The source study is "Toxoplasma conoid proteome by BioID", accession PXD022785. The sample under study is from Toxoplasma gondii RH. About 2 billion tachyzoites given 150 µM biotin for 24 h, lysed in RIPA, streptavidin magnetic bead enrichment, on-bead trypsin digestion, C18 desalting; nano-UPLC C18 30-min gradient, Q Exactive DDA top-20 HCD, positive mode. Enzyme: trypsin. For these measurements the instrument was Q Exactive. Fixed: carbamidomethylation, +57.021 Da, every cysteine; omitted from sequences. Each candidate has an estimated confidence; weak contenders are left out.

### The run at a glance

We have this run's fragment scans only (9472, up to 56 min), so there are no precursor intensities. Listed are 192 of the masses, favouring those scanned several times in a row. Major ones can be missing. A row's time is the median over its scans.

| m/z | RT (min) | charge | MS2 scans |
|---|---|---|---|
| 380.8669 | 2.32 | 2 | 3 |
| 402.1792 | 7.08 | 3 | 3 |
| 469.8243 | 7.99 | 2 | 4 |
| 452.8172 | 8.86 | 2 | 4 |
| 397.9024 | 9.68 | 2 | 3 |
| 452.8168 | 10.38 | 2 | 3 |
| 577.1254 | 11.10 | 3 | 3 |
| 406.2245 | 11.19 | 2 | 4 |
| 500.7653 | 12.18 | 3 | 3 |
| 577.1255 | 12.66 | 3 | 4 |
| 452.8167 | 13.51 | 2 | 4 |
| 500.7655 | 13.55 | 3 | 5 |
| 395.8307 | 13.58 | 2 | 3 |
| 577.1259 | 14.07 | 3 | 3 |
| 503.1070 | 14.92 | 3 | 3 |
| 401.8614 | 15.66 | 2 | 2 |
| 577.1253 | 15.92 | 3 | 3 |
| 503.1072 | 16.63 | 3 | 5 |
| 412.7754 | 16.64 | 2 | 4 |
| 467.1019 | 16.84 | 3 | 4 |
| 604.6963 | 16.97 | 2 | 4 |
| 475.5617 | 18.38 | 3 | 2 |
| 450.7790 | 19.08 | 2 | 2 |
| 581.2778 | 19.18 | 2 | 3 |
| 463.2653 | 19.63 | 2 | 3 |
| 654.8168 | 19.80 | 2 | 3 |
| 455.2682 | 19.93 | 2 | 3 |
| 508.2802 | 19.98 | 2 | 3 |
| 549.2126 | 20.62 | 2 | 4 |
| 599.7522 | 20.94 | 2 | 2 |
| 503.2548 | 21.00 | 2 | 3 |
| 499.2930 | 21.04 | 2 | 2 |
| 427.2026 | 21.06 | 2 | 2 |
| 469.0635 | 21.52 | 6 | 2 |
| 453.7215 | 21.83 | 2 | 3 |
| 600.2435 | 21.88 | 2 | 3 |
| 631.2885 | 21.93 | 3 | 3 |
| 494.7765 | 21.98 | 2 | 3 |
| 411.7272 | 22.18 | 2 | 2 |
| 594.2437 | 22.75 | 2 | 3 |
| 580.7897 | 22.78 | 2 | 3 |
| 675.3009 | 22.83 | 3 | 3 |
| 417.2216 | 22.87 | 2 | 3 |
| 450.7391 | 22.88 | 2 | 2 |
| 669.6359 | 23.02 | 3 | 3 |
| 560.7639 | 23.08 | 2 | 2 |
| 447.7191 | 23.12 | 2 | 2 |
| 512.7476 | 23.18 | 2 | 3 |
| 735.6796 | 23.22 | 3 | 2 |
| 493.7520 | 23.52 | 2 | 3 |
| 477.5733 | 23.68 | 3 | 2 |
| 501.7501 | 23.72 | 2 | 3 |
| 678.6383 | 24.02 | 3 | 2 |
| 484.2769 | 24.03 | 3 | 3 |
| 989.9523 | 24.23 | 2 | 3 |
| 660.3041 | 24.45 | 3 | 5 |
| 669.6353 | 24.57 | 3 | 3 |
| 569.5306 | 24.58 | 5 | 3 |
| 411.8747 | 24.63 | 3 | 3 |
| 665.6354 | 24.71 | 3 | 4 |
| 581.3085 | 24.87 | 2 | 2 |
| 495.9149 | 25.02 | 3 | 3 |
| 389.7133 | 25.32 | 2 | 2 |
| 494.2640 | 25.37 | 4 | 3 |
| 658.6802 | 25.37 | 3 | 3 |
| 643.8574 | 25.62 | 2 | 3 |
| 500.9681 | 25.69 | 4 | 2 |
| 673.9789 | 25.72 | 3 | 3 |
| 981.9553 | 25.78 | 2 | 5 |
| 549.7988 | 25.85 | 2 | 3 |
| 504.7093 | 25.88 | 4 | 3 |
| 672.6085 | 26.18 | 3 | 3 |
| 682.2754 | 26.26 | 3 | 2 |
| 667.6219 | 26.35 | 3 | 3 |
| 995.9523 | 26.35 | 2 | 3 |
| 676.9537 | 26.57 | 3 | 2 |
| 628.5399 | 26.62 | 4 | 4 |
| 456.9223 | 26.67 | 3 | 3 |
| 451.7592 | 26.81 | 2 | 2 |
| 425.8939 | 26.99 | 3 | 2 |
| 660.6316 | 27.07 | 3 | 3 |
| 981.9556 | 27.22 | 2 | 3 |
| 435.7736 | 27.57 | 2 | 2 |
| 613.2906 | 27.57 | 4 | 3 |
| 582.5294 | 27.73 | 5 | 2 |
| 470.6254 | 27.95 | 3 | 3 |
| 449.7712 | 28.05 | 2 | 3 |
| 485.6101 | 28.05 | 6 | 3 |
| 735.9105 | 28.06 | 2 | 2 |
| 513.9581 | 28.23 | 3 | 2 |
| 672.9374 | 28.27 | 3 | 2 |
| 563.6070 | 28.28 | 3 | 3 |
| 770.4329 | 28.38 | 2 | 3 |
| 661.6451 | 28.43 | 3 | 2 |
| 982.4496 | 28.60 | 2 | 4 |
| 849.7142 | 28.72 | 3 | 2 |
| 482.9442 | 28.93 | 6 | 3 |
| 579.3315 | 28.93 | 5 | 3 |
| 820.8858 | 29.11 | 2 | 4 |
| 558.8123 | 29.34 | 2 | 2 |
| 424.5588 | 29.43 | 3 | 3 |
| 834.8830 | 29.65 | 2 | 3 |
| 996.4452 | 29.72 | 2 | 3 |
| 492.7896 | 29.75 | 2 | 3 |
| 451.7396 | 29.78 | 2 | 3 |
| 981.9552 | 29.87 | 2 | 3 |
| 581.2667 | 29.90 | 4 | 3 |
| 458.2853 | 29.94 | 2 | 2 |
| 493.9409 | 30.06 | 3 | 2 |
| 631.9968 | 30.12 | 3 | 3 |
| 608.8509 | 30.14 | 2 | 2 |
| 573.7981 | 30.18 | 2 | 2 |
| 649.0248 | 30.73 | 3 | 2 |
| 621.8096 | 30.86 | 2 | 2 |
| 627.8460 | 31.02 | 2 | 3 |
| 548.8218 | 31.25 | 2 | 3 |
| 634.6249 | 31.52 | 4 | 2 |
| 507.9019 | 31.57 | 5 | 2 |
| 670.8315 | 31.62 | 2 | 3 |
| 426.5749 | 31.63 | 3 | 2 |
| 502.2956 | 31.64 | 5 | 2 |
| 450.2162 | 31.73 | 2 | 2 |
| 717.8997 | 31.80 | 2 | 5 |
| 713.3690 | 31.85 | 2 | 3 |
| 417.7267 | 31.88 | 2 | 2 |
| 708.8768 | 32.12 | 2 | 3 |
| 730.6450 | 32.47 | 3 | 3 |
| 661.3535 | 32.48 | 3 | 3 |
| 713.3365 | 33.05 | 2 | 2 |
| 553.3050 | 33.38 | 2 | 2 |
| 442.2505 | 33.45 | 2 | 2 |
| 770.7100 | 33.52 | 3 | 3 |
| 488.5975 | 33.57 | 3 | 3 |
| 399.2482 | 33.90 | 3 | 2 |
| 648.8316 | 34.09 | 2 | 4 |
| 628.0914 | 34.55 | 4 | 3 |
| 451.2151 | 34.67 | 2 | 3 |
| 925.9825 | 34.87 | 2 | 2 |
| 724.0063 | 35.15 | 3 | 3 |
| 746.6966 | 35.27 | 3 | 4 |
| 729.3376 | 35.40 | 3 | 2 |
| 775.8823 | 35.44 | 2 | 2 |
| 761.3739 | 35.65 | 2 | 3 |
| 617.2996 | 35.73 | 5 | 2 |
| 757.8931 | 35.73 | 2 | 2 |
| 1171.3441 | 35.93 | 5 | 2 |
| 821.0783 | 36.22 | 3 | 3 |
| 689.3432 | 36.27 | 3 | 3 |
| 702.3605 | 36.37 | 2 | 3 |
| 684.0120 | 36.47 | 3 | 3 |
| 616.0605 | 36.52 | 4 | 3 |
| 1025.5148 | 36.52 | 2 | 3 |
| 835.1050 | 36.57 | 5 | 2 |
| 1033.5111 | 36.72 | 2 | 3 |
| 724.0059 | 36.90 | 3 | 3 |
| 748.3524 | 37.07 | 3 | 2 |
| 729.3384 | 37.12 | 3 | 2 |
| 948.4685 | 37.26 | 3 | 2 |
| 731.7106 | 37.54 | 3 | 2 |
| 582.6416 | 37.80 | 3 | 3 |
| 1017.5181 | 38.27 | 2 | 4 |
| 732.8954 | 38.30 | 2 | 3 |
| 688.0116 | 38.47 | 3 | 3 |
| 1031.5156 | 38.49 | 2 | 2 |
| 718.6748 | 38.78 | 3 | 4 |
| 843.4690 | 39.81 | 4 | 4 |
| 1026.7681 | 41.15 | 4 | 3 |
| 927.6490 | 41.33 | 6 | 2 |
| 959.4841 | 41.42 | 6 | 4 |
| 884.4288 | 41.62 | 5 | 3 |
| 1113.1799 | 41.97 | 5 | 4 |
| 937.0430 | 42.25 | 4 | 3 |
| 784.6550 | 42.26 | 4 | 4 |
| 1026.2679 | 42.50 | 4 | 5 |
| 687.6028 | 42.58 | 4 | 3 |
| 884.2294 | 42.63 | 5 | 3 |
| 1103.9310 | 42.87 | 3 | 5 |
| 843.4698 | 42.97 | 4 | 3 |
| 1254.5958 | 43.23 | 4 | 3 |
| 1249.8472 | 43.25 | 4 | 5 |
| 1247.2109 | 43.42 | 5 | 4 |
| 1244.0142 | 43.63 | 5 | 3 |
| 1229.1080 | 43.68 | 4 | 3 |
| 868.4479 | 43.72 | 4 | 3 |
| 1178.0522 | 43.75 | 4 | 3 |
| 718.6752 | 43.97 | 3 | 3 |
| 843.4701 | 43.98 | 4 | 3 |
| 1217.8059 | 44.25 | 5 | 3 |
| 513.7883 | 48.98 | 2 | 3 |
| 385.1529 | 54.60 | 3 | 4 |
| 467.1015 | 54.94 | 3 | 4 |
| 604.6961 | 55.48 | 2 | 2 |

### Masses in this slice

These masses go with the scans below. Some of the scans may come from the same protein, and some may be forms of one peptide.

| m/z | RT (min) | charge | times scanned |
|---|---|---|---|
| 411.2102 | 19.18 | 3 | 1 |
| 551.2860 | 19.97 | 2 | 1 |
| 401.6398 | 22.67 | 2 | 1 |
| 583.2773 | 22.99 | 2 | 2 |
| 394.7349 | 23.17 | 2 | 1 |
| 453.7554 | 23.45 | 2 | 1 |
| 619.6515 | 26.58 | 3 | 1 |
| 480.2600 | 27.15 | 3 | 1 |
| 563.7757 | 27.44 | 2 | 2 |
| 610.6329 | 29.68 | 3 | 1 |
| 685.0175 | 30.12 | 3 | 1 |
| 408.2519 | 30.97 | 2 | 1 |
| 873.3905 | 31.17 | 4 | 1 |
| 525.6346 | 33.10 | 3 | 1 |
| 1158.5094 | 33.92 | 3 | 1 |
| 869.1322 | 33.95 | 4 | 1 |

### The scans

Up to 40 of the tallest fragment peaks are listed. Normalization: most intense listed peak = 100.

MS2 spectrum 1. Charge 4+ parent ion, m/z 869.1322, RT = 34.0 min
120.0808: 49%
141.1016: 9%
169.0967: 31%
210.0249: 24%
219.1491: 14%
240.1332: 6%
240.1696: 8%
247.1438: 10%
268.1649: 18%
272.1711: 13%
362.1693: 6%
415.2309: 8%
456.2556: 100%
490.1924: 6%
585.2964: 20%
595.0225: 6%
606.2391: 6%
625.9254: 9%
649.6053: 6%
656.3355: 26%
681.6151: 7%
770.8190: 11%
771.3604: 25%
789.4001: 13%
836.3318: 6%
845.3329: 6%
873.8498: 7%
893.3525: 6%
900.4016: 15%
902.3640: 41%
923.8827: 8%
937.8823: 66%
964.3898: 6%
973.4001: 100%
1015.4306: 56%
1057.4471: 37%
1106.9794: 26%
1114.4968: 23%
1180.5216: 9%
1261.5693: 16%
Annotation: 456.2556 [y4], 973.4001 [b20++], 937.8823 [b19++], 1015.4306 [y9], 120.0808 [Imm-F], 902.3640 [b18++], 1057.4471 [b22++], 169.0967 [AP internal], 656.3355 [y6], 1106.9794 [b23++], 771.3604 [y7], 1114.4968 [y10], 585.2964 [y5], 268.1649 [PAV internal], 1261.5693 [y11], 900.4016 [y8], 219.1491 [VF-CO internal], 272.1711 [y2], 770.8190 [b15-H2O++], 247.1438 [VF internal], 1180.5216 [b24++], 141.1016 [AP-CO internal], 415.2309 [PAVF internal], 873.8498 [b17++], 681.6151 [b21+++], 240.1332 [AAP internal], 964.3898 [b20-H2O++], 362.1693 [FVD internal], 836.3318 [b16-H2O++], 490.1924 [b5], 893.3525 [b18-H2O++]
Candidate sequences:
* (-17.03)-QGTGYMVGHHTMSSTMGGAAPAVFVDEDAEPSPR	confident

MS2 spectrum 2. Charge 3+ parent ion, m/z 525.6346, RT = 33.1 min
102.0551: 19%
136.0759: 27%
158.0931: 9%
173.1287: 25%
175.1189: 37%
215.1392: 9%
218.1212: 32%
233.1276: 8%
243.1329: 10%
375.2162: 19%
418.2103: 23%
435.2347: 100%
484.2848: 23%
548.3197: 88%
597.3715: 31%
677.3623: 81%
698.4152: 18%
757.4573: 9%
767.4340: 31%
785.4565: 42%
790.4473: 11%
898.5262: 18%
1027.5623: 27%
Annotation: 435.2347 [y3], 548.3197 [y4], 677.3623 [y5], 785.4565 [b7], 175.1189 [y1], 218.1212 [y3++], 597.3715 [b5], 767.4340 [b7-H2O], 136.0759 [Imm-Y], 484.2848 [b4], 418.2103 [y3-NH3], 102.0551 [Imm-E], 698.4152 [b6], 898.5262 [b8], 790.4473 [y6], 243.1329 [LE internal], 215.1392 [LT internal], 757.4573 [a7], 158.0931 [y1-NH3]
Candidate sequences:
* VREVLTSLELPYR	confident

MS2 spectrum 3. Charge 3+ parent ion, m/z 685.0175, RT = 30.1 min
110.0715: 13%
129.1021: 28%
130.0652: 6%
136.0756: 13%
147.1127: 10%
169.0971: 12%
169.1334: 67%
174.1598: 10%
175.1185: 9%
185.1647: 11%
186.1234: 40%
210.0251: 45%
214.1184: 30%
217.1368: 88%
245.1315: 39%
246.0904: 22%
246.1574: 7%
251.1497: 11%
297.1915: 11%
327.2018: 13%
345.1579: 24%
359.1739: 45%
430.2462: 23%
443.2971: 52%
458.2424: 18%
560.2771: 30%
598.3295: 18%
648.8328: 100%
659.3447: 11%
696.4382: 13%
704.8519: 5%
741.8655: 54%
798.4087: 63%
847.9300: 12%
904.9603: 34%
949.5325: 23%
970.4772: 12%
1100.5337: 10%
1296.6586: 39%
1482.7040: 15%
Annotation: 648.8328 [y12++], 217.1368 [a2], 798.4087 [y15++], 741.8655 [y14++], 443.2971 [y4], 359.1739 [b3], 186.1234 [NV-CO internal], 1296.6586 [y12], 245.1315 [b2], 904.9603 [y17++], 214.1184 [NV internal], 129.1021 [y1-H2O], 345.1579 [MNV internal], 430.2462 [a4], 246.0904 [MN internal], 458.2424 [b4], 696.4382 [y7], 327.2018 [NVI internal], 970.4772 [y18++], 169.0971 [PA internal], 297.1915 [PAK internal], 147.1127 [y1], 1100.5337 [y10]
Candidate sequences:
* IMNVIGEPVDECGPVPAKK	confident

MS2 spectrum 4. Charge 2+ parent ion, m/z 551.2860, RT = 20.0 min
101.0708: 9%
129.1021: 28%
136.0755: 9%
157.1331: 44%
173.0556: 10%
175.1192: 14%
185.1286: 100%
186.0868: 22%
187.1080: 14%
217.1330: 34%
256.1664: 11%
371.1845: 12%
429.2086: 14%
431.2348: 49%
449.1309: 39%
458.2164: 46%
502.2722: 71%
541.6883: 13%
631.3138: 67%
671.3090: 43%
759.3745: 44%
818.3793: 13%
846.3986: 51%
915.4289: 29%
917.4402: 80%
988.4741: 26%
Annotation: 185.1286 [b2], 917.4402 [y10], 502.2722 [y6], 631.3138 [y7], 846.3986 [y9], 431.2348 [y5], 759.3745 [y8], 157.1331 [a2], 988.4741 [y11], 186.0868 [GAG internal], 175.1192 [y1], 371.1845 [y8-H2O++], 256.1664 [b3], 101.0708 [Imm-Q]
Candidate sequences:
* IAASQEAGAGAR	confident

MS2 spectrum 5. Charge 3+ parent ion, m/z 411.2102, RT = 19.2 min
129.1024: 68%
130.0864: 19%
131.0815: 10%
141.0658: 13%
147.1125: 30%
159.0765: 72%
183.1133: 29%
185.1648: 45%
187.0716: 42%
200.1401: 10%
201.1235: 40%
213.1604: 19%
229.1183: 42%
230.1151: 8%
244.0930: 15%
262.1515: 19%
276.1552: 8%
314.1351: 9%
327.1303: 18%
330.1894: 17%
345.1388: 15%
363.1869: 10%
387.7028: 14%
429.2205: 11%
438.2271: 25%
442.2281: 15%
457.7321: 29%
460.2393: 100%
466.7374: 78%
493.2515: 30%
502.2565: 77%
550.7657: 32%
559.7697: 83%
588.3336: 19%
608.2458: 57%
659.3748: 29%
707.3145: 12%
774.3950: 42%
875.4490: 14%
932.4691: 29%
Annotation: 460.2393 [y4], 559.7697 [y11++], 466.7374 [y9++], 502.2565 [y10++], 159.0765 [GT internal], 129.1024 [y1-H2O], 774.3950 [y7], 187.0716 [DA internal], 229.1183 [b2], 201.1235 [a2], 550.7657 [y11-H2O++], 493.2515 [y10-H2O++], 147.1125 [y1], 659.3748 [y6], 457.7321 [y9-H2O++], 932.4691 [y9], 438.2271 [y8++], 588.3336 [y5], 130.0864 [y1-NH3], 330.1894 [y6++], 244.0930 [DAG internal], 345.1388 [DAGT internal], 442.2281 [y4-H2O], 875.4490 [y8], 387.7028 [y7++], 141.0658 [GT-H2O internal], 429.2205 [y8-H2O++], 363.1869 [y3], 131.0815 [GT-CO internal], 200.1401 [AK internal], 314.1351 [PSE internal], 276.1552 [y2], 230.1151 [AGT internal]
Candidate sequences:
* IDAGTDAKPSEK	confident

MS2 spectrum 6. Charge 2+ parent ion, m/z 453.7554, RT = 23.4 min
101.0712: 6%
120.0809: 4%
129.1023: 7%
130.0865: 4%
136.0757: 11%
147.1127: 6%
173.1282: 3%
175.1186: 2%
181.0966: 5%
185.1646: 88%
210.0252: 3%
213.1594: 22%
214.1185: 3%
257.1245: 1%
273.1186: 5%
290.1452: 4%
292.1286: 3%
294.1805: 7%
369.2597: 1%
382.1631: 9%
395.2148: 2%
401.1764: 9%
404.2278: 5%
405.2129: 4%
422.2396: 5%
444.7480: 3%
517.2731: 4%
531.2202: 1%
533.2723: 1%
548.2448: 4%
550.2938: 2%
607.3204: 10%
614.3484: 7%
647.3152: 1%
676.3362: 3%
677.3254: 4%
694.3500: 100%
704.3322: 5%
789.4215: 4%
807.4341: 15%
Annotation: 694.3500 [y6], 185.1646 [a2], 213.1594 [b2], 807.4341 [y7], 607.3204 [y5], 401.1764 [SGQQ internal], 129.1023 [y1-H2O], 294.1805 [y2], 147.1127 [y1], 101.0712 [Imm-Q], 422.2396 [y3], 273.1186 [SGQ internal], 404.2278 [y3-H2O], 120.0809 [Imm-F], 789.4215 [y7-H2O], 130.0865 [y1-NH3], 405.2129 [y3-NH3], 677.3254 [y6-NH3], 676.3362 [y6-H2O], 444.7480 [prec-H2O++], 395.2148 [y7-H2O++], 550.2938 [y4], 533.2723 [y4-NH3], 257.1245 [QQ internal]
Candidate sequences:
* VLSGQQFK	confident

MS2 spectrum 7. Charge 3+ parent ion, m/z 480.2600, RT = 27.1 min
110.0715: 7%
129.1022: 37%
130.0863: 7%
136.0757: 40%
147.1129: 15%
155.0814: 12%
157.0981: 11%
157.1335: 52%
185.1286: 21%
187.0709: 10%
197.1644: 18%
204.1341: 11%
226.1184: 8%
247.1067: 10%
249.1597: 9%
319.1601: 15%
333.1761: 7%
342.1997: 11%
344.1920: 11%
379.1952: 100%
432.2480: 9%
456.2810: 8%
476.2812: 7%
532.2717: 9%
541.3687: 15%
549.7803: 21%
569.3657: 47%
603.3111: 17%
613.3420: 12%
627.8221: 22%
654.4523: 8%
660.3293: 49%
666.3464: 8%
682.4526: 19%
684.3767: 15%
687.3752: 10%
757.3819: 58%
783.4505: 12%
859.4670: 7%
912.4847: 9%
Annotation: 157.1335 [a2], 627.8221 [y12++], 185.1286 [b2], 549.7803 [y10++], 684.3767 [y6], 783.4505 [y7], 613.3420 [y5], 912.4847 [y8], 476.2812 [y4], 110.0715 [Imm-H]
Candidate sequences:
* ALGVGEEVAHTSLR	confident
Probable co-eluting peptide: KVEVLLPGAAQGEK (3+, m/z 480.28): 147.1129 [y1], 333.1761 [y3], 456.2810 [b4], 532.2717 [y5], 569.3657 [b5], 603.3111 [y6], 660.3293 [y7], 682.4526 [b6], 757.3819 [y8]

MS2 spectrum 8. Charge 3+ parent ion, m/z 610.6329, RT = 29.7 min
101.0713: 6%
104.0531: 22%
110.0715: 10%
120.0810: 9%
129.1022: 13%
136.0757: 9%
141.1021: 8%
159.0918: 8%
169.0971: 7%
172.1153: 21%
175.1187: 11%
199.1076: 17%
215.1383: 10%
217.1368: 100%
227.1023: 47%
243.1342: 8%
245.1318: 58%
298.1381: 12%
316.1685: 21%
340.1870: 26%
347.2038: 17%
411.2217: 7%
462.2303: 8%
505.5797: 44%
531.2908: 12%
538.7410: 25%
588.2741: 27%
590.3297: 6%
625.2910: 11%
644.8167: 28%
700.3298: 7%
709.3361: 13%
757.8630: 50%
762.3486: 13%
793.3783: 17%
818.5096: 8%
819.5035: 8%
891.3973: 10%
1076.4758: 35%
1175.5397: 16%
Annotation: 217.1368 [a2], 245.1318 [b2], 757.8630 [y13++], 227.1023 [PE internal], 505.5797 [y13+++], 1076.4758 [y9], 644.8167 [y11++], 588.2741 [y10++], 340.1870 [PEI internal], 538.7410 [y9++], 104.0531 [Imm-M], 316.1685 [b3], 347.2038 [y3], 793.3783 [y14++], 199.1076 [PE-CO internal], 1175.5397 [y10], 762.3486 [y6], 709.3361 [y12++], 298.1381 [APE internal], 625.2910 [y5], 175.1187 [y1], 891.3973 [y7], 110.0715 [Imm-H], 215.1383 [EI-CO internal], 136.0757 [Imm-Y], 462.2303 [y4], 141.1021 [AP-CO internal], 243.1342 [EI internal], 169.0971 [AP internal], 700.3298 [y12-H2O++], 411.2217 [LAPE internal], 101.0713 [Imm-Q]
Candidate sequences:
* MLAPEIVGQEHYDTAR	confident

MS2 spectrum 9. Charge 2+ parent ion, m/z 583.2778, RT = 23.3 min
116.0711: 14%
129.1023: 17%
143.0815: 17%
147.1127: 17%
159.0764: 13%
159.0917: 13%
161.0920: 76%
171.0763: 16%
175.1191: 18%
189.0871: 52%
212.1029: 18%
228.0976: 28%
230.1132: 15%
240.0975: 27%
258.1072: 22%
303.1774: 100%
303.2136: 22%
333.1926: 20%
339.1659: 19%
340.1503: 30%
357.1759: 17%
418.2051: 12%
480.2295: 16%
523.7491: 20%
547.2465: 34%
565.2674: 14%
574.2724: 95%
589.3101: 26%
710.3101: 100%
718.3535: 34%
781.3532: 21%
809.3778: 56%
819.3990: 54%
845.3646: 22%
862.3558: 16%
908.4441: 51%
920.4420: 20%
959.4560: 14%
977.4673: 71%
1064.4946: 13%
Annotation: none made
Candidate sequences: unidentified

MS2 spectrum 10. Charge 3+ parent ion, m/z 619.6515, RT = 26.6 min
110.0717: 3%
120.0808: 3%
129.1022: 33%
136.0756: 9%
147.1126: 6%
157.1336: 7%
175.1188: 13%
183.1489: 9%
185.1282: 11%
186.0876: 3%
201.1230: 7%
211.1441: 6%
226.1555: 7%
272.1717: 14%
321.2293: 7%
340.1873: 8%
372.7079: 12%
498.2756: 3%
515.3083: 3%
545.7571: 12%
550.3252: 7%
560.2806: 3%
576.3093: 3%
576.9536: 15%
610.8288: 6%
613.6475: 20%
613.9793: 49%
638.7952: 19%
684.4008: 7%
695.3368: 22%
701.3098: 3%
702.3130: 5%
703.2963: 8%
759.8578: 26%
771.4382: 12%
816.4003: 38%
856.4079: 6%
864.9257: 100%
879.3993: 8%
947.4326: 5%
Annotation: 864.9257 [y15++], 613.9793 [prec-NH3+++], 816.4003 [y14++], 759.8578 [y13++], 695.3368 [y12++], 613.6475 [prec-H2O+++], 638.7952 [y11++], 576.9536 [y15+++], 175.1188 [y1], 545.7571 [y10++], 372.7079 [y7++], 183.1489 [PL-CO internal], 340.1873 [PLE internal], 321.2293 [b3-H2O], 226.1555 [b2], 856.4079 [y15-NH3++], 211.1441 [PL internal], 498.2756 [y4-NH3], 515.3083 [y4]
Candidate sequences:
* KPLELWGCEASAPSRR	confident

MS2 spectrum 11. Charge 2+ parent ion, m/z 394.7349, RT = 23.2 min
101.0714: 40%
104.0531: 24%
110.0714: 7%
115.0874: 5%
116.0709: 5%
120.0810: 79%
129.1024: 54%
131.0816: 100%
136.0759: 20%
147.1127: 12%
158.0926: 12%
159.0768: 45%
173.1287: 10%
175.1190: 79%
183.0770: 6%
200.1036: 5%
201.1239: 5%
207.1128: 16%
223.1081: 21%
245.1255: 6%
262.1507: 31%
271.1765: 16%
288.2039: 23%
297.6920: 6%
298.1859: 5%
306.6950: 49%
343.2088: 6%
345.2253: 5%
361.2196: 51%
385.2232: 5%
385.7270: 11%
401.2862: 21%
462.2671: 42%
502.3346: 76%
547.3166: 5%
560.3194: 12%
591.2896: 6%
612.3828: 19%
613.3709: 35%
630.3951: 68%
Annotation: 131.0816 [a2], 175.1190 [y1], 502.3346 [y4], 630.3951 [y5], 306.6950 [y5-H2O++], 159.0768 [b2], 101.0714 [Imm-Q], 613.3709 [y5-NH3], 288.2039 [y2], 401.2862 [y3], 612.3828 [y5-H2O], 271.1765 [y2-NH3], 158.0926 [y1-NH3], 385.7270 [prec-H2O++], 200.1036 [AQ internal]
Candidate sequences:
* SAQTILR	confident

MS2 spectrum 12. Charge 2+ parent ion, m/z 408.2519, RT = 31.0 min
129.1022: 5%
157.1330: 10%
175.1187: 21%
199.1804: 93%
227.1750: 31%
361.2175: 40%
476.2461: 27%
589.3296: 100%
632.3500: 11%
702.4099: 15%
Annotation: 589.3296 [y5], 199.1804 [a2], 361.2175 [y3], 227.1750 [b2], 476.2461 [y4], 175.1187 [y1], 702.4099 [y6]
Candidate sequences:
* LLLDSVR	confident

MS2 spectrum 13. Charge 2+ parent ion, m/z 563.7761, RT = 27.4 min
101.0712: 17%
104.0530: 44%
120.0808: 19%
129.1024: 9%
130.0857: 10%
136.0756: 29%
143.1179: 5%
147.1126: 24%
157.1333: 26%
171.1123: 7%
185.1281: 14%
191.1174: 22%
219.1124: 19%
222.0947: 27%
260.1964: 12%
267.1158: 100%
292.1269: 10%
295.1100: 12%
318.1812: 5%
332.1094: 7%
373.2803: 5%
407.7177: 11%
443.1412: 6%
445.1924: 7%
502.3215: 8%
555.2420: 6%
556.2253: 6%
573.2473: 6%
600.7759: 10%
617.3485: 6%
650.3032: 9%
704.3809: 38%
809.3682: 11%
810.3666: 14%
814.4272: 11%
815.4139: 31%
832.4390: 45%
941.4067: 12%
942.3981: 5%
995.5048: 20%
Annotation: 267.1158 [a2], 832.4390 [y7], 104.0530 [Imm-M], 704.3809 [y6], 815.4139 [y7-NH3], 136.0756 [Imm-Y], 147.1126 [y1], 995.5048 [y8], 101.0712 [Imm-Q], 295.1100 [b2], 260.1964 [y2], 407.7177 [y7-H2O++], 814.4272 [y7-H2O], 292.1269 [YQ internal], 130.0857 [y1-NH3], 129.1024 [y1-H2O], 502.3215 [y4], 445.1924 [SDEI internal], 332.1094 [SDE internal], 617.3485 [y5], 373.2803 [y3]
Candidate sequences:
* MYQSDEIIK	confident

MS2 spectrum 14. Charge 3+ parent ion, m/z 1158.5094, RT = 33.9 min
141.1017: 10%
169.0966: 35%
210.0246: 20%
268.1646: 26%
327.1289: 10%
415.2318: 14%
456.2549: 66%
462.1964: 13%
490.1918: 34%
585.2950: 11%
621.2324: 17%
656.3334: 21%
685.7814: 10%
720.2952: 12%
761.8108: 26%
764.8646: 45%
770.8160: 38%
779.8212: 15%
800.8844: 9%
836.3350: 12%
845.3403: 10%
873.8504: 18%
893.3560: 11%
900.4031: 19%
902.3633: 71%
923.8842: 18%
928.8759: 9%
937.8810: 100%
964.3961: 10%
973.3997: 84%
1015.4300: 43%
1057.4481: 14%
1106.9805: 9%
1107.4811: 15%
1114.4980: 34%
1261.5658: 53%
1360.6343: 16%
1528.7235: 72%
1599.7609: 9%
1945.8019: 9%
The same neutral mass as scan 1, at another charge and at about the same time. The peaks in common include scan 1's b23++, y4, y5, y6, y8, y9, y10 and y11.
Annotation: 937.8810 [b19++], 973.3997 [b20++], 1528.7235 [y14], 902.3633 [b18++], 456.2549 [y4], 1261.5658 [y11], 764.8646 [y14++], 1015.4300 [y9], 770.8160 [b15-H2O++], 169.0966 [AP internal], 1114.4980 [y10], 490.1918 [b5], 268.1646 [PAV internal], 656.3334 [y6], 900.4031 [y8], 873.8504 [b17++], 621.2324 [b6], 1360.6343 [y12], 779.8212 [b15++], 1107.4811 [b23++ iso1], 415.2318 [PAVF internal], 1057.4481 [b22++], 462.1964 [a5], 720.2952 [b7], 836.3350 [b16-H2O++], 893.3560 [b18-H2O++], 585.2950 [y5], 964.3961 [b20-H2O++], 141.1017 [AP-CO internal], 845.3403 [b16++], 685.7814 [b13++], 327.1289 [b4], 928.8759 [b19-H2O++], 1945.8019 [b20], 1106.9805 [b23++], 1599.7609 [y15]
Candidate sequences:
* (-17.03)-QGTGYMVGHHTMSSTMGGAAPAVFVDEDAEPSPR	confident

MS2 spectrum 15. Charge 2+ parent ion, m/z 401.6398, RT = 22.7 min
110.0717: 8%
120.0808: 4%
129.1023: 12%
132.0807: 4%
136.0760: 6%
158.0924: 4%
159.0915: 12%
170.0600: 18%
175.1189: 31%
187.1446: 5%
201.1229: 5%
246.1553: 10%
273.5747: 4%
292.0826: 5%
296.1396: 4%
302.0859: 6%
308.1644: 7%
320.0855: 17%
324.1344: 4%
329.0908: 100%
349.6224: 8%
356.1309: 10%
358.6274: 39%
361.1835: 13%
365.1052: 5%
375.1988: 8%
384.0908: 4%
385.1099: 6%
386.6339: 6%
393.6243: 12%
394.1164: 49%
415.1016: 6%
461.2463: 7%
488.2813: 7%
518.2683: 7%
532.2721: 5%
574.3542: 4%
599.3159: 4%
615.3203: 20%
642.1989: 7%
Annotation: none made
Candidate sequences: no confident match

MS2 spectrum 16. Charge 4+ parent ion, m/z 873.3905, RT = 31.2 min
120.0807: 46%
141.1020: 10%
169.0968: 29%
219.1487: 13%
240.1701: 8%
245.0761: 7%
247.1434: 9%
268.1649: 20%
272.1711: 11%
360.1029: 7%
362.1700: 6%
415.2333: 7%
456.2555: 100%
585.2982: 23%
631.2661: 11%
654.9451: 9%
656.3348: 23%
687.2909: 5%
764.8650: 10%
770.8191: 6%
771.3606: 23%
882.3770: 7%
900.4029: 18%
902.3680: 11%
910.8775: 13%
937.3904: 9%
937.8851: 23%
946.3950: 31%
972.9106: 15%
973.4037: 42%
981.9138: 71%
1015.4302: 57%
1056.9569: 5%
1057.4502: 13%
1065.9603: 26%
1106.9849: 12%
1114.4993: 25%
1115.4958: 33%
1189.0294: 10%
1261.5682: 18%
Relative to scan 14, this peptide measures about 17.03 Da heavier. Shared peaks include that scan's y4, y5, y6, y8, y9, y10, y11 and y14++. Shifted by that mass, divided by the ion's charge: that scan's b18++ to 910.8775, b19++ to 946.3950, b20++ to 981.9138, b22++ to 1065.9603, b23++ to 1115.4958.
Annotation: 456.2555 [y4], 981.9138 [b20++], 1015.4302 [y9], 120.0807 [Imm-F], 973.4037 [b20-NH3++], 1115.4958 [b23++], 946.3950 [b19++], 169.0968 [AP internal], 1065.9603 [b22++], 1114.4993 [y10], 937.8851 [b19-NH3++], 585.2982 [y5], 656.3348 [y6], 771.3606 [y7], 268.1649 [PAV internal], 1261.5682 [y11], 900.4029 [y8], 972.9106 [b20-H2O++], 910.8775 [b18++], 219.1487 [VF-CO internal], 1057.4502 [b22-NH3++], 1106.9849 [b23-NH3++], 272.1711 [y2], 631.2661 [b19+++], 902.3680 [b18-NH3++], 1189.0294 [b24++], 764.8650 [y14++], 141.1020 [AP-CO internal], 247.1434 [VF internal], 654.9451 [b20+++], 937.3904 [b19-H2O++], 415.2333 [PAVF internal], 360.1029 [DED internal], 245.0761 [DE internal], 362.1700 [FVD internal], 687.2909 [b21+++], 1056.9569 [b22-H2O++]
Candidate sequences:
* QGTGYMVGHHTMSSTMGGAAPAVFVDEDAEPSPR	probable

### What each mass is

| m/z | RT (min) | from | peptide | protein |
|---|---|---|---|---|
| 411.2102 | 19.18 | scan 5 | IDAGTDAKPSEK | protein disulfide-isomerase (A0A125YVQ8) |
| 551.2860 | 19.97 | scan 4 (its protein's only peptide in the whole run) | IAASQEAGAGAR | UBA/TS-N domain-containing protein (V4ZUU4) (rests on one peptide) |
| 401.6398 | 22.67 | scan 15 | unlabelled | - |
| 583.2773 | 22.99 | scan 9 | unlabelled | - |
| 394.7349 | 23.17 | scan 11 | SAQTILR | ATP synthase subunit beta (A0A0F7UVN4) |
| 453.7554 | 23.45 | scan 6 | VLSGQQFK | protein disulfide-isomerase (A0A125YVQ8) |
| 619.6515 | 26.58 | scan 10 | KPLELWGCEASAPSRR | Glutathione s-transferase, n-terminal domain containing protein (B9PZA9) |
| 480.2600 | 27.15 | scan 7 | ALGVGEEVAHTSLR | cysteine desulfurase (V4Z6Q0) |
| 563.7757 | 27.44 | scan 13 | MYQSDEIIK | Glutathione s-transferase, n-terminal domain containing protein (B9PZA9) |
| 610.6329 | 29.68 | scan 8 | MLAPEIVGQEHYDTAR | ATP synthase subunit beta (A0A0F7UVN4) |
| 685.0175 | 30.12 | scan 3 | IMNVIGEPVDECGPVPAKK | ATP synthase subunit beta (A0A0F7UVN4) |
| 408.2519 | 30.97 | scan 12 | LLLDSVR | cysteine desulfurase (V4Z6Q0) |
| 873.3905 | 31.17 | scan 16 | QGTGYMVGHHTMSSTMGGAAPAVFVDEDAEPSPR | Multi-pass transmembrane protein (B9PQM0) |
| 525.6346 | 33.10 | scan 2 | VREVLTSLELPYR | Glutathione s-transferase, n-terminal domain containing protein (B9PZA9) |
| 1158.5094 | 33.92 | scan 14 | (-17.03)-QGTGYMVGHHTMSSTMGGAAPAVFVDEDAEPSPR | Multi-pass transmembrane protein (B9PQM0) |
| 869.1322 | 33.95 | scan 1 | (-17.03)-QGTGYMVGHHTMSSTMGGAAPAVFVDEDAEPSPR | Multi-pass transmembrane protein (B9PQM0) |

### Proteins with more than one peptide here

- Scans 2, 10 and 13: 3 peptides of Glutathione s-transferase, n-terminal domain containing protein (BN1205_107480, B9PZA9). These scans cover residues 157-165 and 218-246 of its 333 residues.
- Scans 3, 8 and 11: 3 peptides of ATP synthase subunit beta (BN1205_072870, A0A0F7UVN4). These scans cover residues 165-183, 436-451 and 519-525 of its 560 residues.
- Scans 5 and 6: 2 peptides of protein disulfide-isomerase (TGVEG_249270, A0A125YVQ8). These scans cover residues 154-161 and 268-279 of its 547 residues.
- Scans 7 and 12: 2 peptides of cysteine desulfurase (BN1205_008950, V4Z6Q0). These scans cover residues 490-496 and 556-569 of its 630 residues.